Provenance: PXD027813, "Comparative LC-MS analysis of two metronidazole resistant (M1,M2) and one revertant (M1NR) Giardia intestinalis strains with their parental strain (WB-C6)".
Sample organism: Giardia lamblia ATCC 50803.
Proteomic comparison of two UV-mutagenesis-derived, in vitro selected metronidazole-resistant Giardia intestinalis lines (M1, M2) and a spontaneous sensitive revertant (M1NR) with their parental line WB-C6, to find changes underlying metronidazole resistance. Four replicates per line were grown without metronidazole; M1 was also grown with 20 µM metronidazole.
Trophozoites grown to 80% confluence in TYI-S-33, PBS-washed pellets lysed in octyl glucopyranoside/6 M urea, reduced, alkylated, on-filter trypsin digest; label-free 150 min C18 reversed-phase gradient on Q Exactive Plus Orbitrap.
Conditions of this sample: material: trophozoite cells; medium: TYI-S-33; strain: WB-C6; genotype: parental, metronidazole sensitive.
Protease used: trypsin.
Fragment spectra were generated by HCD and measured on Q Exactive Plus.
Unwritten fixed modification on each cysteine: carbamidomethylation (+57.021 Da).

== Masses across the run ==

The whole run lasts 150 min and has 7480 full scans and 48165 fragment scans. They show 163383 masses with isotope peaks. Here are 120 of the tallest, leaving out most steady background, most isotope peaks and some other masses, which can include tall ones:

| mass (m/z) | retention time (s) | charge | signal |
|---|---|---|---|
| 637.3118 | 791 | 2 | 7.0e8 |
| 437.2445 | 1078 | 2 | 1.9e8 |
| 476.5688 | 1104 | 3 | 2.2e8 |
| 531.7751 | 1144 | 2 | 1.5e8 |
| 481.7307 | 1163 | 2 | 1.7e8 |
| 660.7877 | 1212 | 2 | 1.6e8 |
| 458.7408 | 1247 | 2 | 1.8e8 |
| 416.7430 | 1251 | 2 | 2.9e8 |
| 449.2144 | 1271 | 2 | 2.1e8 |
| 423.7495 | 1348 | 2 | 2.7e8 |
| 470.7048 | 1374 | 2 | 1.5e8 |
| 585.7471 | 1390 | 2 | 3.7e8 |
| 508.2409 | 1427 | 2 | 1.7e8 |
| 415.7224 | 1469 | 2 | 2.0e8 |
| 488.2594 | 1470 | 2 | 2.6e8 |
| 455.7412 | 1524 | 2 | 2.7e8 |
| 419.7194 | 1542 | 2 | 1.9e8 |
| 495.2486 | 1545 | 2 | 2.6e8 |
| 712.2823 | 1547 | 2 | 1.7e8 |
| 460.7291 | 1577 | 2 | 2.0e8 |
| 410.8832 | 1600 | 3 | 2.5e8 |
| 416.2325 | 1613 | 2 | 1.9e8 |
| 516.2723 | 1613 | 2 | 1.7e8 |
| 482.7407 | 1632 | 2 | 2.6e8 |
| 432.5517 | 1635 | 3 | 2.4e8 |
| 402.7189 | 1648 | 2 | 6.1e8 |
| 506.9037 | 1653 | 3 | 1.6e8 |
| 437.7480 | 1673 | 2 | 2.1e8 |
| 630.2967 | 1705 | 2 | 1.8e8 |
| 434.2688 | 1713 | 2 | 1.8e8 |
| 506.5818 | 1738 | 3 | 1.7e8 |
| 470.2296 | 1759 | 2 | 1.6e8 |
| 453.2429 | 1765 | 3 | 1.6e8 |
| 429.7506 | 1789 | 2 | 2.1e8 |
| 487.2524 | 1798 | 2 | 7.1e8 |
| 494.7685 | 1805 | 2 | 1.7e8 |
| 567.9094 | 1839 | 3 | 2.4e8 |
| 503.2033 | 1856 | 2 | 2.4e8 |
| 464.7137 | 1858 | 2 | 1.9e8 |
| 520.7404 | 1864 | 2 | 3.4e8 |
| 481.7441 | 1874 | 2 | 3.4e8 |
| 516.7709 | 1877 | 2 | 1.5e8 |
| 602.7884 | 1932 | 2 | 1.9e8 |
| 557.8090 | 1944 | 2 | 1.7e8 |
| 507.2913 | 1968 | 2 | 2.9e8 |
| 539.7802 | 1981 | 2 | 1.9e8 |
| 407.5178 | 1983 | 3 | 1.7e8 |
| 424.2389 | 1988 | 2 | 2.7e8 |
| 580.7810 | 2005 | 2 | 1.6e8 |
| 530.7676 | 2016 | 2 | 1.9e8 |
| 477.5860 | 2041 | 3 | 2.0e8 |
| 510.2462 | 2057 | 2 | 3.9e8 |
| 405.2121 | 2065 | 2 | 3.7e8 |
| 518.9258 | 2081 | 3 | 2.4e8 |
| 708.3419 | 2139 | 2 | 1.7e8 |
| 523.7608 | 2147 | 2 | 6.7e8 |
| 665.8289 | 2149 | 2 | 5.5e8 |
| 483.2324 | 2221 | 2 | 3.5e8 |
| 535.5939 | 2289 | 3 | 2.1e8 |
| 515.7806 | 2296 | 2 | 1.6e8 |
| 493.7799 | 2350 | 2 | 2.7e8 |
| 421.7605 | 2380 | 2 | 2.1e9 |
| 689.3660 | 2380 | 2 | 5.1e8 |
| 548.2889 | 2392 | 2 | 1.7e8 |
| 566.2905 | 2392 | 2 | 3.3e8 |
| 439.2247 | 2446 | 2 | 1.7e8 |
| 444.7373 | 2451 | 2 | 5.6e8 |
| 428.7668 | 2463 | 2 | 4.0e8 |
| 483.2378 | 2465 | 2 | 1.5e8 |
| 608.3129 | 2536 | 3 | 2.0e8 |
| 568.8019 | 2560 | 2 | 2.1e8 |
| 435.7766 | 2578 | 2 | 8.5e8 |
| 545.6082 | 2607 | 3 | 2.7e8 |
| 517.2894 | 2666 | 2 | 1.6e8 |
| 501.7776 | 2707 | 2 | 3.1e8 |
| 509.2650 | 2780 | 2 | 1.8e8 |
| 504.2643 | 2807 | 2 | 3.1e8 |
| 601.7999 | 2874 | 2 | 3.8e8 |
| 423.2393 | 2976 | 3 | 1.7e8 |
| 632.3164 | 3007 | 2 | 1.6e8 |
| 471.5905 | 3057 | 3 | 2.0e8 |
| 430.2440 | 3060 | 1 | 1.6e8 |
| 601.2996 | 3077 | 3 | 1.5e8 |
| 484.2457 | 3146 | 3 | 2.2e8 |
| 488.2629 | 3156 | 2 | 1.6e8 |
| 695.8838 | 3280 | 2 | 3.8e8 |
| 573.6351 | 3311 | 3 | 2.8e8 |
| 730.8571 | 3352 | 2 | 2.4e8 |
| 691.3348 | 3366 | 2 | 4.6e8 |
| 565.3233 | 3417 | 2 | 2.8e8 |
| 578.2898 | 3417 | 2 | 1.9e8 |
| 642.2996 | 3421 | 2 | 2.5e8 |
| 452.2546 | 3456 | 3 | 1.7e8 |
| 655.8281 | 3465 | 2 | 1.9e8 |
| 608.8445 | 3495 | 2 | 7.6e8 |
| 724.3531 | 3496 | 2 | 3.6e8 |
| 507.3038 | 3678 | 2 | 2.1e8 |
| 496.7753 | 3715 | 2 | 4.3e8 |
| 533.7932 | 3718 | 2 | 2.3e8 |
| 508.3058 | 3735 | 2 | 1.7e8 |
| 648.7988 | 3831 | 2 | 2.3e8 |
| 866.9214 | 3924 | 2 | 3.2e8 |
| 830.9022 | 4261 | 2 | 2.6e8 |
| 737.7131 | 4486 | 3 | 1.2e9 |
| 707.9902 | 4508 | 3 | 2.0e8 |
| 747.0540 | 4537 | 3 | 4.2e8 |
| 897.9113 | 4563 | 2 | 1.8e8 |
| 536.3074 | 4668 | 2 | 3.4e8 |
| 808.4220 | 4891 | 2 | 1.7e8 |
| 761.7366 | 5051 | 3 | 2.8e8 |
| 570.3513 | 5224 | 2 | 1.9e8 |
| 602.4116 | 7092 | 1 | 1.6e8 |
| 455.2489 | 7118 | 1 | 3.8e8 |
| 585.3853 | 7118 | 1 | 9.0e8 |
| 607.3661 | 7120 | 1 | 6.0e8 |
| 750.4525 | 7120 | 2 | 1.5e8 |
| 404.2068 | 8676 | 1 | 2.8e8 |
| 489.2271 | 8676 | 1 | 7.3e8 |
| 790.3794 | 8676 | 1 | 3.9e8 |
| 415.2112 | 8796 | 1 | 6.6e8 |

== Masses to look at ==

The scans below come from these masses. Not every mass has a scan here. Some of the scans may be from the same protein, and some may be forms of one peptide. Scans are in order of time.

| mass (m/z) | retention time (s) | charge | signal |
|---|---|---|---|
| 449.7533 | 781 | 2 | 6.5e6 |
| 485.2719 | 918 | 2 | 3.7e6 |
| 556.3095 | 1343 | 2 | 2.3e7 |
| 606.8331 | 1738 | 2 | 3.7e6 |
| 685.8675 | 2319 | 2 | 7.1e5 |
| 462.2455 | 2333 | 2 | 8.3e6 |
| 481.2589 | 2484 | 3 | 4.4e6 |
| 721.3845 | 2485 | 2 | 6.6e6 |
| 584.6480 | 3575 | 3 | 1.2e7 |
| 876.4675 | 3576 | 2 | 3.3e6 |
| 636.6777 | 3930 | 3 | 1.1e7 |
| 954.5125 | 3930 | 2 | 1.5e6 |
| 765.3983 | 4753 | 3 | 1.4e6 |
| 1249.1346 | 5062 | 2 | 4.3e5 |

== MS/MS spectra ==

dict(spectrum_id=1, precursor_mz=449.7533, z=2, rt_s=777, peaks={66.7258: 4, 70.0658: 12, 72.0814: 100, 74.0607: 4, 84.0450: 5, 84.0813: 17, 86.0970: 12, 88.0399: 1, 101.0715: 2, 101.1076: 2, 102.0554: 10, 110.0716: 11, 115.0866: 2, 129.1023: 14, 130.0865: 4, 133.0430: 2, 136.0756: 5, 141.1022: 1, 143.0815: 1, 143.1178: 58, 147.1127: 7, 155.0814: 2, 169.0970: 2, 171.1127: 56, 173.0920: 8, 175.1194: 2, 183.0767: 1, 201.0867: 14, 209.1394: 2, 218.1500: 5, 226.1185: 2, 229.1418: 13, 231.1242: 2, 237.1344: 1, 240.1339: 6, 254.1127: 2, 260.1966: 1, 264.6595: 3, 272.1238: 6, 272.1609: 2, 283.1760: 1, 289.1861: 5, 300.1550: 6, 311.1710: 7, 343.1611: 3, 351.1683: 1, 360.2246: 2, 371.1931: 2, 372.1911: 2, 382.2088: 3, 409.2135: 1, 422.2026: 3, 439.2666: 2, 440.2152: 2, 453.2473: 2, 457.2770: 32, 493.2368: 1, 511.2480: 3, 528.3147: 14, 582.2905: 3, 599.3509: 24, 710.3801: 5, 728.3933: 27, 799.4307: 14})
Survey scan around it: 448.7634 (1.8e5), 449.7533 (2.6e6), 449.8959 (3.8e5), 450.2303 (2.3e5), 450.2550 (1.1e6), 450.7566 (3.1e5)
Best candidate: VAEAAPAAAK, near certain, 99%
Assignments:
y1 147.1127
y2 218.1500
y3 289.1861
y4 360.2246
y5 457.2770
y5²⁺ 229.1418
y6 528.3147
y6²⁺ 264.6595
y7 599.3509
y8 728.3933
y9 799.4307
b2 171.1127
b3 300.1550
b4 371.1931
y1-H2O 129.1023
y1-NH3 130.0865
y8-H2O 710.3801
a2 143.1178
a3 272.1609
internal AA-CO 115.0866
internal AP-CO 141.1022
internal AA 143.0815
internal AP 169.0970
internal AE-CO 173.0920
internal AE-H2O 183.0767
internal AE 201.0867
internal AAP 240.1339
internal AEA-H2O 254.1127
internal AEA 272.1238
internal AAPA 311.1710
internal AEAA 343.1611
immonium P 70.0658
immonium V 72.0814
immonium E-H2O 84.0450
immonium K-NH3 84.0813
immonium K 101.1076
immonium E 102.0554

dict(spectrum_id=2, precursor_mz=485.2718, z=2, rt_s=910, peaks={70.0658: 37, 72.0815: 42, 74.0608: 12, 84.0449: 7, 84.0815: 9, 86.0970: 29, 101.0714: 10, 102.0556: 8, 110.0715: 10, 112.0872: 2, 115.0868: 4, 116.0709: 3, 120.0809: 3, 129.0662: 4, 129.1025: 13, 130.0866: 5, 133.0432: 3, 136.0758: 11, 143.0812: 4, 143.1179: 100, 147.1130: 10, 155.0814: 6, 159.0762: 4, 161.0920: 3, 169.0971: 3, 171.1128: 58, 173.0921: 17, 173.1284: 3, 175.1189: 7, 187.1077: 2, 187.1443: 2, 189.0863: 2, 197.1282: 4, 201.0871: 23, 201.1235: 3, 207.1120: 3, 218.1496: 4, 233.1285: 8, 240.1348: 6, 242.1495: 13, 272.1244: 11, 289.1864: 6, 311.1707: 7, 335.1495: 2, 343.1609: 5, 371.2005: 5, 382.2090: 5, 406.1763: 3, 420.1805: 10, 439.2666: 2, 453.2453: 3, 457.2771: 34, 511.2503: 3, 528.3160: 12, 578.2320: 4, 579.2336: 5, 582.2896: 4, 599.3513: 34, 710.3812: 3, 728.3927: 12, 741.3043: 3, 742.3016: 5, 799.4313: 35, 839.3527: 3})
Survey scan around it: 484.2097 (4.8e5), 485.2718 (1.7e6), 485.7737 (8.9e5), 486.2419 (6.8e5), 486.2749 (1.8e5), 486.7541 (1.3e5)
Compared with scan 1, the neutral mass is about 71.04 Da heavier. Shared peaks include scan 1's y1, y2, y3, y5, y6, y7, y8 and y9. Moved by the same mass: scan 1's b2 to 242.1495 (b3 here).
Best candidate: AVAEAAPAAAK, near certain, 99%
Assignments:
y1 147.1130
y2 218.1496
y3 289.1864
y5 457.2771
y6 528.3160
y7 599.3513
y8 728.3927
y9 799.4313
b2 171.1128
b3 242.1495
y1-H2O 129.1025
y1-NH3 130.0866
y2-NH3 201.1235
y8-H2O 710.3812
a2 143.1179
internal AA-CO 115.0868
internal AA 143.0812
internal AP 169.0971
internal AE-CO 173.0921
internal AE 201.0871
internal AAP 240.1348
internal AEA 272.1244
internal AAPA 311.1707
internal AEAA 343.1609
immonium P 70.0658
immonium V 72.0815
immonium E-H2O 84.0449
immonium K-NH3 84.0815
immonium E 102.0556

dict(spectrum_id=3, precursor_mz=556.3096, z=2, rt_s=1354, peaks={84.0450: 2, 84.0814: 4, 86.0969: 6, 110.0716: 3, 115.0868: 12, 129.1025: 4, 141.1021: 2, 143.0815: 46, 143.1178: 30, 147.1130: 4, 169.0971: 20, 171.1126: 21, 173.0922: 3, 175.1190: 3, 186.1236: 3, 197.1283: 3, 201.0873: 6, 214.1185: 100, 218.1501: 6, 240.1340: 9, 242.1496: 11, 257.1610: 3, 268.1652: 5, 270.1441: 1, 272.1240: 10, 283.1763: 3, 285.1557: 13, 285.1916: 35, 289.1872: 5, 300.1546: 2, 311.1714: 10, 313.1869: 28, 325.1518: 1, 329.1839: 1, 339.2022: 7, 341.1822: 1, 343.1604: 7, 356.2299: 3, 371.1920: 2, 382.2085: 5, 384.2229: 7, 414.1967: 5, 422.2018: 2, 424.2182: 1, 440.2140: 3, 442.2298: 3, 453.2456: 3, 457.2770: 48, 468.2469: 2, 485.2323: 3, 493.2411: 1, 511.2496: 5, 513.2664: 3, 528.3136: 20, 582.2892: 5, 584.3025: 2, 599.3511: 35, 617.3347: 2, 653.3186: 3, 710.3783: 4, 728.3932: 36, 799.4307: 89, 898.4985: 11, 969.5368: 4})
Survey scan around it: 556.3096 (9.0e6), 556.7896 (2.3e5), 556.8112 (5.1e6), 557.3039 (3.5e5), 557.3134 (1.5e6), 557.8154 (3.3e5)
Relative to scan 2, this peptide measures about 142.08 Da heavier. The peaks in common include that scan's y1, y2, y3, y5, y6, y7, y8 and y9. Moved by the same mass: scan 2's b2 to 313.1869 (b4 here), b3 to 384.2229 (b5 here).
Best candidate: AAAVAEAAPAAAK, near certain, 99%
Assignments:
y1 147.1130
y2 218.1501
y3 289.1872
y5 457.2770
y6 528.3136
y7 599.3511
y8 728.3932
y9 799.4307
y10 898.4985
y11 969.5368
b2 143.0815
b3 214.1185
b4 313.1869
b5 384.2229
b6 513.2664
b7 584.3025
y1-H2O 129.1025
y8-H2O 710.3783
a2 115.0868
a3 186.1236
a4 285.1916
a5 356.2299
internal AP-CO 141.1021
internal AV-CO 143.1178
internal AP 169.0971
internal AV 171.1126
internal AE-CO 173.0922
internal AE 201.0873
internal AAP 240.1340
internal AAV 242.1496
internal AEA 272.1240
internal VAE 300.1546
internal AAPA 311.1714
internal AEAA 343.1604
internal AVAE 371.1920
immonium E-H2O 84.0450
immonium K-NH3 84.0814

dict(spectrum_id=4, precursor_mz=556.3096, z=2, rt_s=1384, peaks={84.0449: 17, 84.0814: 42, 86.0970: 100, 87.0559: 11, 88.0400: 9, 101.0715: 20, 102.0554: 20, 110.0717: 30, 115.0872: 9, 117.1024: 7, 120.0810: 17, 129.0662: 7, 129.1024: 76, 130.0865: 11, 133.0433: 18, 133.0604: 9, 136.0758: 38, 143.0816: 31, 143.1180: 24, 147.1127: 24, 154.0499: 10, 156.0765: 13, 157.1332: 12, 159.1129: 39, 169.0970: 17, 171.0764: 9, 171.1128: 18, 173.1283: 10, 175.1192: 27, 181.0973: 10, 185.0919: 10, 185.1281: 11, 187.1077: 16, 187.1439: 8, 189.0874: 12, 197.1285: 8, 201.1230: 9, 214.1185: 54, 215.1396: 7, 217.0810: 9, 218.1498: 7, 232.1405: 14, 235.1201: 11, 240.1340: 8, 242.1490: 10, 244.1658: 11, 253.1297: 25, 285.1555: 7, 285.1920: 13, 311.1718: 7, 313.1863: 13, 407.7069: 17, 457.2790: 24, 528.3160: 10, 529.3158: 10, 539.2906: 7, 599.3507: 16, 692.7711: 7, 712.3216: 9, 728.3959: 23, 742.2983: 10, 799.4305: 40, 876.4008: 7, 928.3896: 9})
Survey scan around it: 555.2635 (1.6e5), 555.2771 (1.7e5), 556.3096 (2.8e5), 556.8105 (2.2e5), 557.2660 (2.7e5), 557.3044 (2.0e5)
The same precursor as scan 3. Recurring here: scan 3's b4, y1, y2, y5, y6, y7, y8 and y9.
Best candidate: AAAVAEAAPAAAK, near certain, 99%
Assignments:
y1 147.1127
y2 218.1498
y5 457.2790
y6 528.3160
y7 599.3507
y8 728.3959
y9 799.4305
b2 143.0816
b3 214.1185
b4 313.1863
y1-H2O 129.1024
y1-NH3 130.0865
y2-NH3 201.1230
a2 115.0872
a4 285.1920
internal AAP 240.1340
internal AAV 242.1490
internal AAPA 311.1718
immonium E-H2O 84.0449
immonium K-NH3 84.0814
immonium E 102.0554

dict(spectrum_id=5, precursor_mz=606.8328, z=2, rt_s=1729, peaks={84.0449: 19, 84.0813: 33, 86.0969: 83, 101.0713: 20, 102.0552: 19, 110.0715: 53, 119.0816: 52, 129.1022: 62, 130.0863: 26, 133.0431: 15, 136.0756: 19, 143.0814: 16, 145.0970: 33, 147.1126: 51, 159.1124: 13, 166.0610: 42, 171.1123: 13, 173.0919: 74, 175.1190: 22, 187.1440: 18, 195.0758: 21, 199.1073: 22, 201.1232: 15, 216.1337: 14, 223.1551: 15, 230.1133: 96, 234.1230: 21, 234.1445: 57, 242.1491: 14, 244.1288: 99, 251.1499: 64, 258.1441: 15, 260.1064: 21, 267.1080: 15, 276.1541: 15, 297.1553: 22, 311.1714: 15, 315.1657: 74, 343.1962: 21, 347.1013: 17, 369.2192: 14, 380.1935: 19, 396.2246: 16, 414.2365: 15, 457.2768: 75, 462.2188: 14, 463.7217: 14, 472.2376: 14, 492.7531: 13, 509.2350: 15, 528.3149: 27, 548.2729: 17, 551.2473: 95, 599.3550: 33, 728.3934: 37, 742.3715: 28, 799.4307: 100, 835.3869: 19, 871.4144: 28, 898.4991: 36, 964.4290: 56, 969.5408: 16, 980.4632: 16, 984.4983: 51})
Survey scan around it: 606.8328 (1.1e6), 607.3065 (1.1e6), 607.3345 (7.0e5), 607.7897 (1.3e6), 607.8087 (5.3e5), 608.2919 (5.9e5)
Relative to scan 3, the neutral mass is about 101.05 Da heavier. The peaks in common include that scan's y1, y5, y6, y7, y8, y9, y10 and y11. Moved by the same mass: that scan's b2 to 244.1288 (b3 here), b3 to 315.1657 (b4 here), b4 to 414.2365 (b5 here).
Best candidate: TAAAVAEAAPAAAK, near certain, 99%
Assignments:
y1 147.1126
y5 457.2768
y6 528.3149
y7 599.3550
y8 728.3934
y9 799.4307
y10 898.4991
y11 969.5408
b2 173.0919
b3 244.1288
b4 315.1657
b5 414.2365
y1-H2O 129.1022
y1-NH3 130.0863
y2-NH3 201.1232
y4-NH3 343.1962
b4-H2O 297.1553
b5-H2O 396.2246
a2 145.0970
a3 216.1337
internal AAV 242.1491
internal AAPA 311.1714
immonium E-H2O 84.0449
immonium K-NH3 84.0813
immonium E 102.0552

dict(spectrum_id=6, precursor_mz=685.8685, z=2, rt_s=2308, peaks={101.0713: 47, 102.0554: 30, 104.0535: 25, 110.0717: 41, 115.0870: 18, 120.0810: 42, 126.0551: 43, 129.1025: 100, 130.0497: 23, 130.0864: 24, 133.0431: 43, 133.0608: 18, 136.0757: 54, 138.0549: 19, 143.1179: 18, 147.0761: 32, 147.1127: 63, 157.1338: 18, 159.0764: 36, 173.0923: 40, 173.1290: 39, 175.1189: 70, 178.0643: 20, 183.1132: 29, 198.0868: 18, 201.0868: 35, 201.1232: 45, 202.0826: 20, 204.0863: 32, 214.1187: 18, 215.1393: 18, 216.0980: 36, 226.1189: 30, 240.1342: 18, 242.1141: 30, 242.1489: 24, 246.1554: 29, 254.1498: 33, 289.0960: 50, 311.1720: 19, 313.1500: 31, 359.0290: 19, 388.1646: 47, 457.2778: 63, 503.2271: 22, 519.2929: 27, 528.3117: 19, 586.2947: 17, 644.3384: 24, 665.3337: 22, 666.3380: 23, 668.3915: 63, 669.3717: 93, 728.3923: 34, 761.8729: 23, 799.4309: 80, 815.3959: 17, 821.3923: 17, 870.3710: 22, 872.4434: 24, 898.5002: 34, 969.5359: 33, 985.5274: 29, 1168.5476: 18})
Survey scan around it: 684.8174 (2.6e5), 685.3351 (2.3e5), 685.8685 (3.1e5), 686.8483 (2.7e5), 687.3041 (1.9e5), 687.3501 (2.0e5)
Compared with scan 5, this peptide measures about 158.07 Da heavier. Recurring here: that scan's y1, y5, y6, y8, y9, y10 and y11.
Best candidate: ASTAAAVAEAAPAAAK, near certain, 99%
Assignments:
y1 147.1127
y5 457.2778
y6 528.3117
y8 728.3923
y9 799.4309
y10 898.5002
y11 969.5359
b2 159.0764
y1-H2O 129.1025
y1-NH3 130.0864
y2-NH3 201.1232
b3-H2O 242.1141
b4-H2O 313.1500
internal AAA 214.1187
internal AAP 240.1342
internal AAV 242.1489
internal AAPA 311.1720
immonium E 102.0554

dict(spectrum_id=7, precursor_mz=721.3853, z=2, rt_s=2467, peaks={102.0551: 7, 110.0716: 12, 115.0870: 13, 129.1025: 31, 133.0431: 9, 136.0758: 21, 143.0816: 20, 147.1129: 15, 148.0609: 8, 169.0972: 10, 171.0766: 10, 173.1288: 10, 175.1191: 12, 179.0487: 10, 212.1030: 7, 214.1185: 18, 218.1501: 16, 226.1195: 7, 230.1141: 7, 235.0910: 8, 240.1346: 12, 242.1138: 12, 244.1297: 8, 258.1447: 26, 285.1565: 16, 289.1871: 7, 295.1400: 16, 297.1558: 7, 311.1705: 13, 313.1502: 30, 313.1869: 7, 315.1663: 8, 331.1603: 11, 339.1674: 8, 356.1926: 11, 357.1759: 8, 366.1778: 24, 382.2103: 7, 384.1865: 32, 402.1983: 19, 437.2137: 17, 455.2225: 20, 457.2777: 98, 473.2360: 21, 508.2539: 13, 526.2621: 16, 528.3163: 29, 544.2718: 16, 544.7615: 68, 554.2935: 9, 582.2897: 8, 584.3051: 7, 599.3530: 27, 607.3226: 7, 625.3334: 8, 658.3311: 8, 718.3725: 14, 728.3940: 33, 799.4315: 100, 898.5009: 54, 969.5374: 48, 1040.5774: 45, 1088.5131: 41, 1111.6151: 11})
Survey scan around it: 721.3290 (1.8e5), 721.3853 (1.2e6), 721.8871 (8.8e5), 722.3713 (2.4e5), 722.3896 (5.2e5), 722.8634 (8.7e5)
Relative to scan 6, this peptide measures about 71.03 Da heavier. Recurring here: that scan's y1, y5, y6, y8, y9, y10 and y11. Shifted by that mass: scan 6's b2 to 230.1141 (b3 here).
Best candidate: AASTAAAVAEAAPAAAK, near certain, 99%
Assignments:
y1 147.1129
y2 218.1501
y3 289.1871
y5 457.2777
y6 528.3163
y7 599.3530
y8 728.3940
y9 799.4315
y10 898.5009
y11 969.5374
y12 1040.5774
y13 1111.6151
b2 143.0816
b3 230.1141
b4 331.1603
b5 402.1983
b6 473.2360
b7 544.2718
y1-H2O 129.1025
b3-H2O 212.1030
b4-H2O 313.1502
b5-H2O 384.1865
b6-H2O 455.2225
b7-H2O 526.2621
b8-H2O 625.3334
a2 115.0870
internal AP 169.0972
internal AAA 214.1185
internal TAA-H2O 226.1195
internal AAP 240.1346
internal TAA 244.1297
internal AAPA 311.1705
internal AAAV 313.1869
internal TAAA 315.1663
immonium E 102.0551

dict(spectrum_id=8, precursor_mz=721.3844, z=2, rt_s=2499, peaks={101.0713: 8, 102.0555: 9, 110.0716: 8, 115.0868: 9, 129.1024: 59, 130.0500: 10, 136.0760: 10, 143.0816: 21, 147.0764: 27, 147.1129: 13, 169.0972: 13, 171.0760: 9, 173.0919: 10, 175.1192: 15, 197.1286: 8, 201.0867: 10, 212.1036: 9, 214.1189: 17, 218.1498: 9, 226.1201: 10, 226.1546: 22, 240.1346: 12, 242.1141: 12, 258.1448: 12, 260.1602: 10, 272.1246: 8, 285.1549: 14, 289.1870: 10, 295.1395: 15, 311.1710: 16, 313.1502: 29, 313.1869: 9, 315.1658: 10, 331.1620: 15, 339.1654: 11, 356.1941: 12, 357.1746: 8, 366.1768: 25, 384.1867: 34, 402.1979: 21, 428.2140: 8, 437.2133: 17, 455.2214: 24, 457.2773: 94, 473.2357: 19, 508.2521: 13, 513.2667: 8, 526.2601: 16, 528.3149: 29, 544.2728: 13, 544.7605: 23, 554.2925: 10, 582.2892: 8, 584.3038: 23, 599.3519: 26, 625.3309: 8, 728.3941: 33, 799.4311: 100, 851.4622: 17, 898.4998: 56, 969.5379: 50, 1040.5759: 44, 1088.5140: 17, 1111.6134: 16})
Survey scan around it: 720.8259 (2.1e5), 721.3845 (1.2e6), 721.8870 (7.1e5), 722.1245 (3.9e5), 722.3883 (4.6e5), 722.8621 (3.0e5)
The same precursor as scan 7. The peaks in common include scan 7's y6, y7, y8, y9, y10, y11, y12 and y13.
Best candidate: AASTAAAVAEAAPAAAK, near certain, 99%
Assignments:
y1 147.1129
y2 218.1498
y3 289.1870
y5 457.2773
y6 528.3149
y7 599.3519
y8 728.3941
y9 799.4311
y10 898.4998
y11 969.5379
y12 1040.5759
y13 1111.6134
b2 143.0816
b4 331.1620
b5 402.1979
b6 473.2357
b7 544.2728
y1-H2O 129.1024
b3-H2O 212.1036
b4-H2O 313.1502
b5-H2O 384.1867
b6-H2O 455.2214
b7-H2O 526.2601
b8-H2O 625.3309
a2 115.0868
internal AP 169.0972
internal TA 173.0919
internal AE 201.0867
internal AAA 214.1189
internal AAP 240.1346
internal AEA 272.1246
internal AAPA 311.1710
internal AAAV 313.1869
internal TAAA 315.1658
immonium E 102.0555

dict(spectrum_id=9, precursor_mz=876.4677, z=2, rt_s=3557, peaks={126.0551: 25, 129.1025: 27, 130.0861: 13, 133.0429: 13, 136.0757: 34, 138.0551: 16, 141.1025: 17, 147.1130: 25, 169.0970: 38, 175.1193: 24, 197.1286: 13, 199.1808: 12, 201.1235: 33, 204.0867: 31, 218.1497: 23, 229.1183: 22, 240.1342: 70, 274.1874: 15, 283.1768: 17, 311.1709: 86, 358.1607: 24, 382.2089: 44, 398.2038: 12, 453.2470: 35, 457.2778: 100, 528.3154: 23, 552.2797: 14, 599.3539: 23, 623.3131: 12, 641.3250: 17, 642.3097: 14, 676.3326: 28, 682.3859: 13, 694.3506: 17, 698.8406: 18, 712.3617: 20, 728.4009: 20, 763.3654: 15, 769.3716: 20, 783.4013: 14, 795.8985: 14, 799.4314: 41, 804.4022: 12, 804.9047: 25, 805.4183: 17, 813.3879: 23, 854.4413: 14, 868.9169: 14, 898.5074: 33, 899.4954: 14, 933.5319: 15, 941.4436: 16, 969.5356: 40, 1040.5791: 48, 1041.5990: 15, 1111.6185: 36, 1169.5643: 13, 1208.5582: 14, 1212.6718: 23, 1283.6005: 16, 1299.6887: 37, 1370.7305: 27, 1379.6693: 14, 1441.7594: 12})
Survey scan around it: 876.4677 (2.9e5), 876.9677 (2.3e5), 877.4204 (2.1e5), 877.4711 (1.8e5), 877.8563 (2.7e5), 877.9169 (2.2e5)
Relative to scan 7, this peptide measures about 310.16 Da heavier. Recurring here: scan 7's y6, y7, y8, y9, y10, y11, y12 and y13. Shifted by that mass: that scan's b2 to 453.2470 (b6 here), b4 to 641.3250 (b8 here), b5 to 712.3617 (b9 here), b6 to 783.4013 (b10 here), b7 to 854.4413 (b11 here).
Best candidate: AAPAAASTAAAVAEAAPAAAK, near certain, 99%
Assignments:
y1 147.1130
y2 218.1497
y5 457.2778
y6 528.3154
y7 599.3539
y8 728.4009
y9 799.4314
y10 898.5074
y11 969.5356
y12 1040.5791
y13 1111.6185
y14 1212.6718
y15 1299.6887
y16 1370.7305
y17 1441.7594
y19²⁺ 805.4183
b3 240.1342
b4 311.1709
b5 382.2089
b6 453.2470
b8 641.3250
b9 712.3617
b10 783.4013
b11 854.4413
y1-H2O 129.1025
y1-NH3 130.0861
y2-NH3 201.1235
b8-H2O 623.3131
b9-H2O 694.3506
a4 283.1768
internal AP-CO 141.1025
internal AP 169.0970
internal PAAAS 398.2038

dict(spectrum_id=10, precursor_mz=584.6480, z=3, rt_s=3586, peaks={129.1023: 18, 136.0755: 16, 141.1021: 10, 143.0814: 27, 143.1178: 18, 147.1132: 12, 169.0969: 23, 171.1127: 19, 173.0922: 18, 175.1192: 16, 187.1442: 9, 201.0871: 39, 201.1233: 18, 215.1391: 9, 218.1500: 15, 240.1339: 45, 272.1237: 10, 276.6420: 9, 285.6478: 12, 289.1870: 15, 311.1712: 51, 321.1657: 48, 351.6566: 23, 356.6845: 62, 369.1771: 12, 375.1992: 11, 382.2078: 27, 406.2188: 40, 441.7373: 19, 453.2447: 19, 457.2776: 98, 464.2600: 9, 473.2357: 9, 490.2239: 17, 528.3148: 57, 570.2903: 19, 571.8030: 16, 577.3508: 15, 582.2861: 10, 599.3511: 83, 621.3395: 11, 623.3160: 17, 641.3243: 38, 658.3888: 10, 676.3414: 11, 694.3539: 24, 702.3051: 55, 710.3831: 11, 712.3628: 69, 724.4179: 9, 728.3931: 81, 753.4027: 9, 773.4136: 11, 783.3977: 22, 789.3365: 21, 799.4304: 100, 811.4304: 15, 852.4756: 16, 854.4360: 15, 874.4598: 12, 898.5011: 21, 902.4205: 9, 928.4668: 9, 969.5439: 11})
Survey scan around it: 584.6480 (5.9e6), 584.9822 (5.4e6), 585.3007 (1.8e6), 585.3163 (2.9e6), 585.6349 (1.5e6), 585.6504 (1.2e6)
Same neutral mass as scan 9, at another charge and at about the same time. Recurring here: that scan's y2, y5, y6, y7, y8, y9, y10 and y11.
Best candidate: AAPAAASTAAAVAEAAPAAAK, near certain, 99%
Assignments:
y1 147.1132
y2 218.1500
y3 289.1870
y5 457.2776
y6 528.3148
y7 599.3511
y8 728.3931
y9 799.4304
y10 898.5011
y11 969.5439
b2 143.0814
b3 240.1339
b4 311.1712
b5 382.2078
b6 453.2447
b8 641.3243
b9 712.3628
b10 783.3977
b11 854.4360
y1-H2O 129.1023
y2-NH3 201.1233
y8-H2O 710.3831
b8-H2O 623.3160
b9-H2O 694.3539
internal AP-CO 141.1021
internal AV-CO 143.1178
internal AP 169.0969
internal AV 171.1127
internal TA 173.0922
internal AE 201.0871
internal AEA 272.1237
internal EAAP 369.1771

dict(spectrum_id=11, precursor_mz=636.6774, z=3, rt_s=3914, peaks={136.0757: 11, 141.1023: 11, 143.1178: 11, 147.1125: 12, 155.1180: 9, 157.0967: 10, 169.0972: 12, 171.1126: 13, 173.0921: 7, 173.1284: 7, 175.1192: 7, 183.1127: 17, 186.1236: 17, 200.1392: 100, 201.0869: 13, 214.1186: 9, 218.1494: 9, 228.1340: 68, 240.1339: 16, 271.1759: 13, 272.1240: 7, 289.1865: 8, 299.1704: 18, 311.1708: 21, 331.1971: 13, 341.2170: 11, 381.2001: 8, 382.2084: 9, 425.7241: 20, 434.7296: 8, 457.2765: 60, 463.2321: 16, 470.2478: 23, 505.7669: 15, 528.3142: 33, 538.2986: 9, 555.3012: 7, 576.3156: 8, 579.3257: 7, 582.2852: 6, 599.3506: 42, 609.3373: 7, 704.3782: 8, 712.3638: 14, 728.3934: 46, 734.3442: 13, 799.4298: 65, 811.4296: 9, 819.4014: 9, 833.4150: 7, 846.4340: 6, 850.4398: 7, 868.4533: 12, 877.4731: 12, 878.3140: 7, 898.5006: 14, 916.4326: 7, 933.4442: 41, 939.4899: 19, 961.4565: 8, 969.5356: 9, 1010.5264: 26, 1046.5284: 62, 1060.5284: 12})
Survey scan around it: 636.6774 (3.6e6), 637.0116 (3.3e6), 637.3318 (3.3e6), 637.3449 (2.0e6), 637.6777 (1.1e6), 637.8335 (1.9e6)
Against scan 10, the neutral mass is about 156.09 Da heavier. Recurring here: scan 10's y3, y5, y6, y7, y8, y9, y10 and y11. Shifted by that mass: that scan's b2 to 299.1704 (b4 here), b5 to 538.2986 (b7 here), b6 to 609.3373 (b8 here), b9 to 868.4533 (b11 here), b10 to 939.4899 (b12 here).
Best candidate: VGAAPAAASTAAAVAEAAPAAAK, near certain, 99%
Assignments:
y1 147.1125
y2 218.1494
y3 289.1865
y5 457.2765
y6 528.3142
y7 599.3506
y8 728.3934
y9 799.4298
y10 898.5006
y11 969.5356
b2 157.0967
b3 228.1340
b4 299.1704
b7 538.2986
b8 609.3373
b11 868.4533
b12 939.4899
b13 1010.5264
y3-H2O 271.1759
b11-H2O 850.4398
a3 200.1392
internal AP-CO 141.1023
internal AV-CO 143.1178
internal AP 169.0972
internal AV 171.1126
internal TA 173.0921
internal AE 201.0869
internal AAA 214.1186
internal AAP 240.1339
internal AEA 272.1240
internal AAPA 311.1708

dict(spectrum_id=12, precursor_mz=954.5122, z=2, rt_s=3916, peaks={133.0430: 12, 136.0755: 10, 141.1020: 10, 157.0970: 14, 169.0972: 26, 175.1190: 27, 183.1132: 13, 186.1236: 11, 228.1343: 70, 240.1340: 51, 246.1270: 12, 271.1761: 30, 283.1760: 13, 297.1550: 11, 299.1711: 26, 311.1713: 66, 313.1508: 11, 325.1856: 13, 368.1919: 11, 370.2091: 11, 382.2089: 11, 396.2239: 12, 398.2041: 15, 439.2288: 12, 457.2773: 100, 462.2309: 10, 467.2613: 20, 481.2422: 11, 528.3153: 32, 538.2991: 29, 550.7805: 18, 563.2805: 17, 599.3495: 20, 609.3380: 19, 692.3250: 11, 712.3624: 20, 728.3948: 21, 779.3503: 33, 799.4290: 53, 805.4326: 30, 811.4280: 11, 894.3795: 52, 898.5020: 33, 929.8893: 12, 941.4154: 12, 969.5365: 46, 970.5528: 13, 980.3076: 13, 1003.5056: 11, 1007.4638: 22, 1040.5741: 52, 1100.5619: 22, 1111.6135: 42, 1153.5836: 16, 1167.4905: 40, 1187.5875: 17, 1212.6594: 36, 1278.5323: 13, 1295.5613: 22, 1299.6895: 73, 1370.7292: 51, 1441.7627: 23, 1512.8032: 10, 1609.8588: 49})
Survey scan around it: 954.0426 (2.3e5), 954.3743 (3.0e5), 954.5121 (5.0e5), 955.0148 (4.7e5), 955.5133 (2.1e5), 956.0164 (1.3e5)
The same neutral mass as scan 11, at another charge and at about the same time. Shared peaks include that scan's b8, y5, y6, y7, y8, y9, y10 and y11.
Best candidate: VGAAPAAASTAAAVAEAAPAAAK, near certain, 99%
Assignments:
y5 457.2773
y6 528.3153
y7 599.3495
y8 728.3948
y9 799.4290
y10 898.5020
y11 969.5365
y12 1040.5741
y13 1111.6135
y14 1212.6594
y15 1299.6895
y16 1370.7292
y17 1441.7627
y18 1512.8032
y19 1609.8588
y19²⁺ 805.4326
b2 157.0970
b3 228.1343
b4 299.1711
b5 396.2239
b6 467.2613
b7 538.2991
b8 609.3380
y3-H2O 271.1761
internal AP-CO 141.1020
internal AP 169.0972
internal AAP 240.1340
internal GAAP 297.1550
internal AAPA 311.1713
internal PAAAS 398.2041

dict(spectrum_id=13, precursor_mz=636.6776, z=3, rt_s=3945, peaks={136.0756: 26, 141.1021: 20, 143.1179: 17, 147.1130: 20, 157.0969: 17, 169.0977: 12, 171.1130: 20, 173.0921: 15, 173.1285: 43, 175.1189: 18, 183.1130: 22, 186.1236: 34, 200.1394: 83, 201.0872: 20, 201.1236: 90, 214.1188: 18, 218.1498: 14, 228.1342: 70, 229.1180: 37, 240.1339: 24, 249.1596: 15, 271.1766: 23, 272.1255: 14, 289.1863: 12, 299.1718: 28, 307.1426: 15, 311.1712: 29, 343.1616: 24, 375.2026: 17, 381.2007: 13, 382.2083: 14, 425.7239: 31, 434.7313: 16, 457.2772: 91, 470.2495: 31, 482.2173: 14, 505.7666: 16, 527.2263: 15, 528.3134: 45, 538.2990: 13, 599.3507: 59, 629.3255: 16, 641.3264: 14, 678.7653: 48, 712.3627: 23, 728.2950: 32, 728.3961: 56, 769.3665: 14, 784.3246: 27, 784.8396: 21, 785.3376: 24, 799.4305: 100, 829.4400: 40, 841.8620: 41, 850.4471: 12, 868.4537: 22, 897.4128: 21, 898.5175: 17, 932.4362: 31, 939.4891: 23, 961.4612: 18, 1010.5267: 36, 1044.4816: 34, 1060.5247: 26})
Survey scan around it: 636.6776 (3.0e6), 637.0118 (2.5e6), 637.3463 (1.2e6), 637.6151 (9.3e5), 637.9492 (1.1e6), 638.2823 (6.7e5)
Same precursor as scan 11. Recurring here: scan 11's y1, y2, y3, y5, y6, y7, y8 and y9.
Best candidate: VGAAPAAASTAAAVAEAAPAAAK, near certain, 99%
Assignments:
y1 147.1130
y2 218.1498
y3 289.1863
y5 457.2772
y6 528.3134
y7 599.3507
y8 728.3961
y9 799.4305
b2 157.0969
b3 228.1342
b4 299.1718
b7 538.2990
b11 868.4537
b12 939.4891
b13 1010.5267
y2-NH3 201.1236
y3-H2O 271.1766
b11-H2O 850.4471
a3 200.1394
internal AP-CO 141.1021
internal AV-CO 143.1179
internal AP 169.0977
internal AV 171.1130
internal TA 173.0921
internal AE 201.0872
internal AAA 214.1188
internal AAP 240.1339
internal AEA 272.1255
internal AAPA 311.1712
internal AEAA 343.1616

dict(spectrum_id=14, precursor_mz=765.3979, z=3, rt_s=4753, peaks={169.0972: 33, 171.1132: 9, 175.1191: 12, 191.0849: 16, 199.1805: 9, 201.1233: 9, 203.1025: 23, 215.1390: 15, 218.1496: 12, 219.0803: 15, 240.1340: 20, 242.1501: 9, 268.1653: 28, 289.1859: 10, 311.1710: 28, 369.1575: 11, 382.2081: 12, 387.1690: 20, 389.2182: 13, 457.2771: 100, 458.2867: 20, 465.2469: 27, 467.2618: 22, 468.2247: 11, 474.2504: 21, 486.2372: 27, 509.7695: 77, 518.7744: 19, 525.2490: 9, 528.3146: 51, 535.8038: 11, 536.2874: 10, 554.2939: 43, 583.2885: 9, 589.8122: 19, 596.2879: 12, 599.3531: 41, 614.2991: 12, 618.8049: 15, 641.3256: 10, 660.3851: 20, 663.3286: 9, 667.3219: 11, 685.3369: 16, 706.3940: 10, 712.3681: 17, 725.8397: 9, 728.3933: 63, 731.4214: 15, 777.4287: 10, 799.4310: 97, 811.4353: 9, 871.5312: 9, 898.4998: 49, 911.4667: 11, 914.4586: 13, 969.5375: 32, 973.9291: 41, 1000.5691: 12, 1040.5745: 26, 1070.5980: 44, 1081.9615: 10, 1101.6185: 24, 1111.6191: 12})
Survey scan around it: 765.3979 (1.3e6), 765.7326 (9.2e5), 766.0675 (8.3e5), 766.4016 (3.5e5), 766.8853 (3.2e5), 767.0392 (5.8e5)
Relative to scan 13, the neutral mass is about 386.16 Da heavier. Recurring here: that scan's y2, y3, y5, y6, y7, y8 and y9. Shifted by that mass: scan 13's b3 to 614.2991 (b7 here), b4 to 685.3369 (b8 here).
Best candidate: SMPAVGAAPAAASTAAAVAEAAPAAAK, near certain, 99%
Assignments:
y2 218.1496
y3 289.1859
y5 457.2771
y6 528.3146
y7 599.3531
y8 728.3933
y9 799.4310
y10 898.4998
y11 969.5375
y12 1040.5745
y13 1111.6191
b2 219.0803
b4 387.1690
b5 486.2372
b7 614.2991
b8 685.3369
y2-NH3 201.1233
b4-H2O 369.1575
b5-H2O 468.2247
b6-H2O 525.2490
b7-H2O 596.2879
b8-H2O 667.3219
a2 191.0849
internal PA 169.0972
internal AV 171.1132
internal AAP 240.1340
internal AAV 242.1501
internal PAV 268.1653
internal AAPA 311.1710
internal PAVGAA 467.2618

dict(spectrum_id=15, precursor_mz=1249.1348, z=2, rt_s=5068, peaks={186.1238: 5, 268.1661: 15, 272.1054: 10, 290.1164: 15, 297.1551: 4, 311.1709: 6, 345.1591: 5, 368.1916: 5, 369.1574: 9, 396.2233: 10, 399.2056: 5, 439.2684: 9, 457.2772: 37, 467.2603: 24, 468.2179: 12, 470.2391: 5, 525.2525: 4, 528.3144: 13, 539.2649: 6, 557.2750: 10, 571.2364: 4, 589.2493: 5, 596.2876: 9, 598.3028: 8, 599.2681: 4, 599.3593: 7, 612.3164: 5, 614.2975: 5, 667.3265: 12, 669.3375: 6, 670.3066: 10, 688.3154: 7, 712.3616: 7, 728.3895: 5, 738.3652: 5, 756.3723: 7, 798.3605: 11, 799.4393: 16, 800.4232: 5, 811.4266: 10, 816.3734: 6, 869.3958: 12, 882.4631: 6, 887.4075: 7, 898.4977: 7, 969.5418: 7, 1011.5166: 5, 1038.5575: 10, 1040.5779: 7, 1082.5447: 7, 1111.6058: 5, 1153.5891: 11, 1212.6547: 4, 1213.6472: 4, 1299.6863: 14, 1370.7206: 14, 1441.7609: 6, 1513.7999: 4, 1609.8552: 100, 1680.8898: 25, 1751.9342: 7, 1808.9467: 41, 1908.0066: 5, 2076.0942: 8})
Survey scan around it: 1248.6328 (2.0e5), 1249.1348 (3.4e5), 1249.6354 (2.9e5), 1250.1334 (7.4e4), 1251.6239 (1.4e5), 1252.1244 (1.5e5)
Best candidate: MASMPAVGAAPAAASTAAAVAEAAPAAAK via the M+1 peak, near certain, 99%
Assignments:
y5 457.2772
y6 528.3144
y8 728.3895
y9 799.4393
y10 898.4977
y11 969.5418
y12 1040.5779
y13 1111.6058
y14 1212.6547
y15 1299.6863
y16 1370.7206
y17 1441.7609
y19 1609.8552
y20 1680.8898
y21 1751.9342
y22 1808.9467
y23 1908.0066
y25 2076.0942
y25²⁺ 1038.5575
b3 290.1164
b6 589.2493
b7 688.3154
b9 816.3734
b10 887.4075
b3-H2O 272.1054
b6-H2O 571.2364
b7-H2O 670.3066
b9-H2O 798.3605
b10-H2O 869.3958
internal PAV 268.1661
internal GAAP 297.1551
internal AAPA 311.1709
internal PAVGA 396.2233
internal MPAV 399.2056
internal PAVGAA 467.2603

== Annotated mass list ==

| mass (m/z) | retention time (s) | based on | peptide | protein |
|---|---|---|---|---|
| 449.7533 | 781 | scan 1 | VAEAAPAAAK | Ribosomal protein P2 (A8BCP0) |
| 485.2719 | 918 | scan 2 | AVAEAAPAAAK | Ribosomal protein P2 (A8BCP0) |
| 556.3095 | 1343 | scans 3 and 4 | AAAVAEAAPAAAK | Ribosomal protein P2 (A8BCP0) |
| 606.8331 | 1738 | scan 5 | TAAAVAEAAPAAAK | Ribosomal protein P2 (A8BCP0) |
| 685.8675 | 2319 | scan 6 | ASTAAAVAEAAPAAAK | Ribosomal protein P2 (A8BCP0) |
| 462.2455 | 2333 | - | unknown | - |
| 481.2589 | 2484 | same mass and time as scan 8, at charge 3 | AASTAAAVAEAAPAAAK | Ribosomal protein P2 (A8BCP0) |
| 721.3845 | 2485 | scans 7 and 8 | AASTAAAVAEAAPAAAK | Ribosomal protein P2 (A8BCP0) |
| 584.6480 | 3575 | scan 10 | AAPAAASTAAAVAEAAPAAAK | Ribosomal protein P2 (A8BCP0) |
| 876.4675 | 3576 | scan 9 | AAPAAASTAAAVAEAAPAAAK | Ribosomal protein P2 (A8BCP0) |
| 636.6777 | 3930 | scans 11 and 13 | VGAAPAAASTAAAVAEAAPAAAK | Ribosomal protein P2 (A8BCP0) |
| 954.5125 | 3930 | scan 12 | VGAAPAAASTAAAVAEAAPAAAK | Ribosomal protein P2 (A8BCP0) |
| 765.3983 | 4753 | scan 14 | SMPAVGAAPAAASTAAAVAEAAPAAAK | Ribosomal protein P2 (A8BCP0) |
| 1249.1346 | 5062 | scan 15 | MASMPAVGAAPAAASTAAAVAEAAPAAAK via the M+1 peak | Ribosomal protein P2 (A8BCP0) |

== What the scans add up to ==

- Scans 1, 2, 3, 4, 5, 6, 7, 8, 9, 10, 11, 12, 13, 14 and 15: 10 peptides of Ribosomal protein P2 (GL50803_0016588, A8BCP0). These scans cover residues 64-92 of its 122 residues.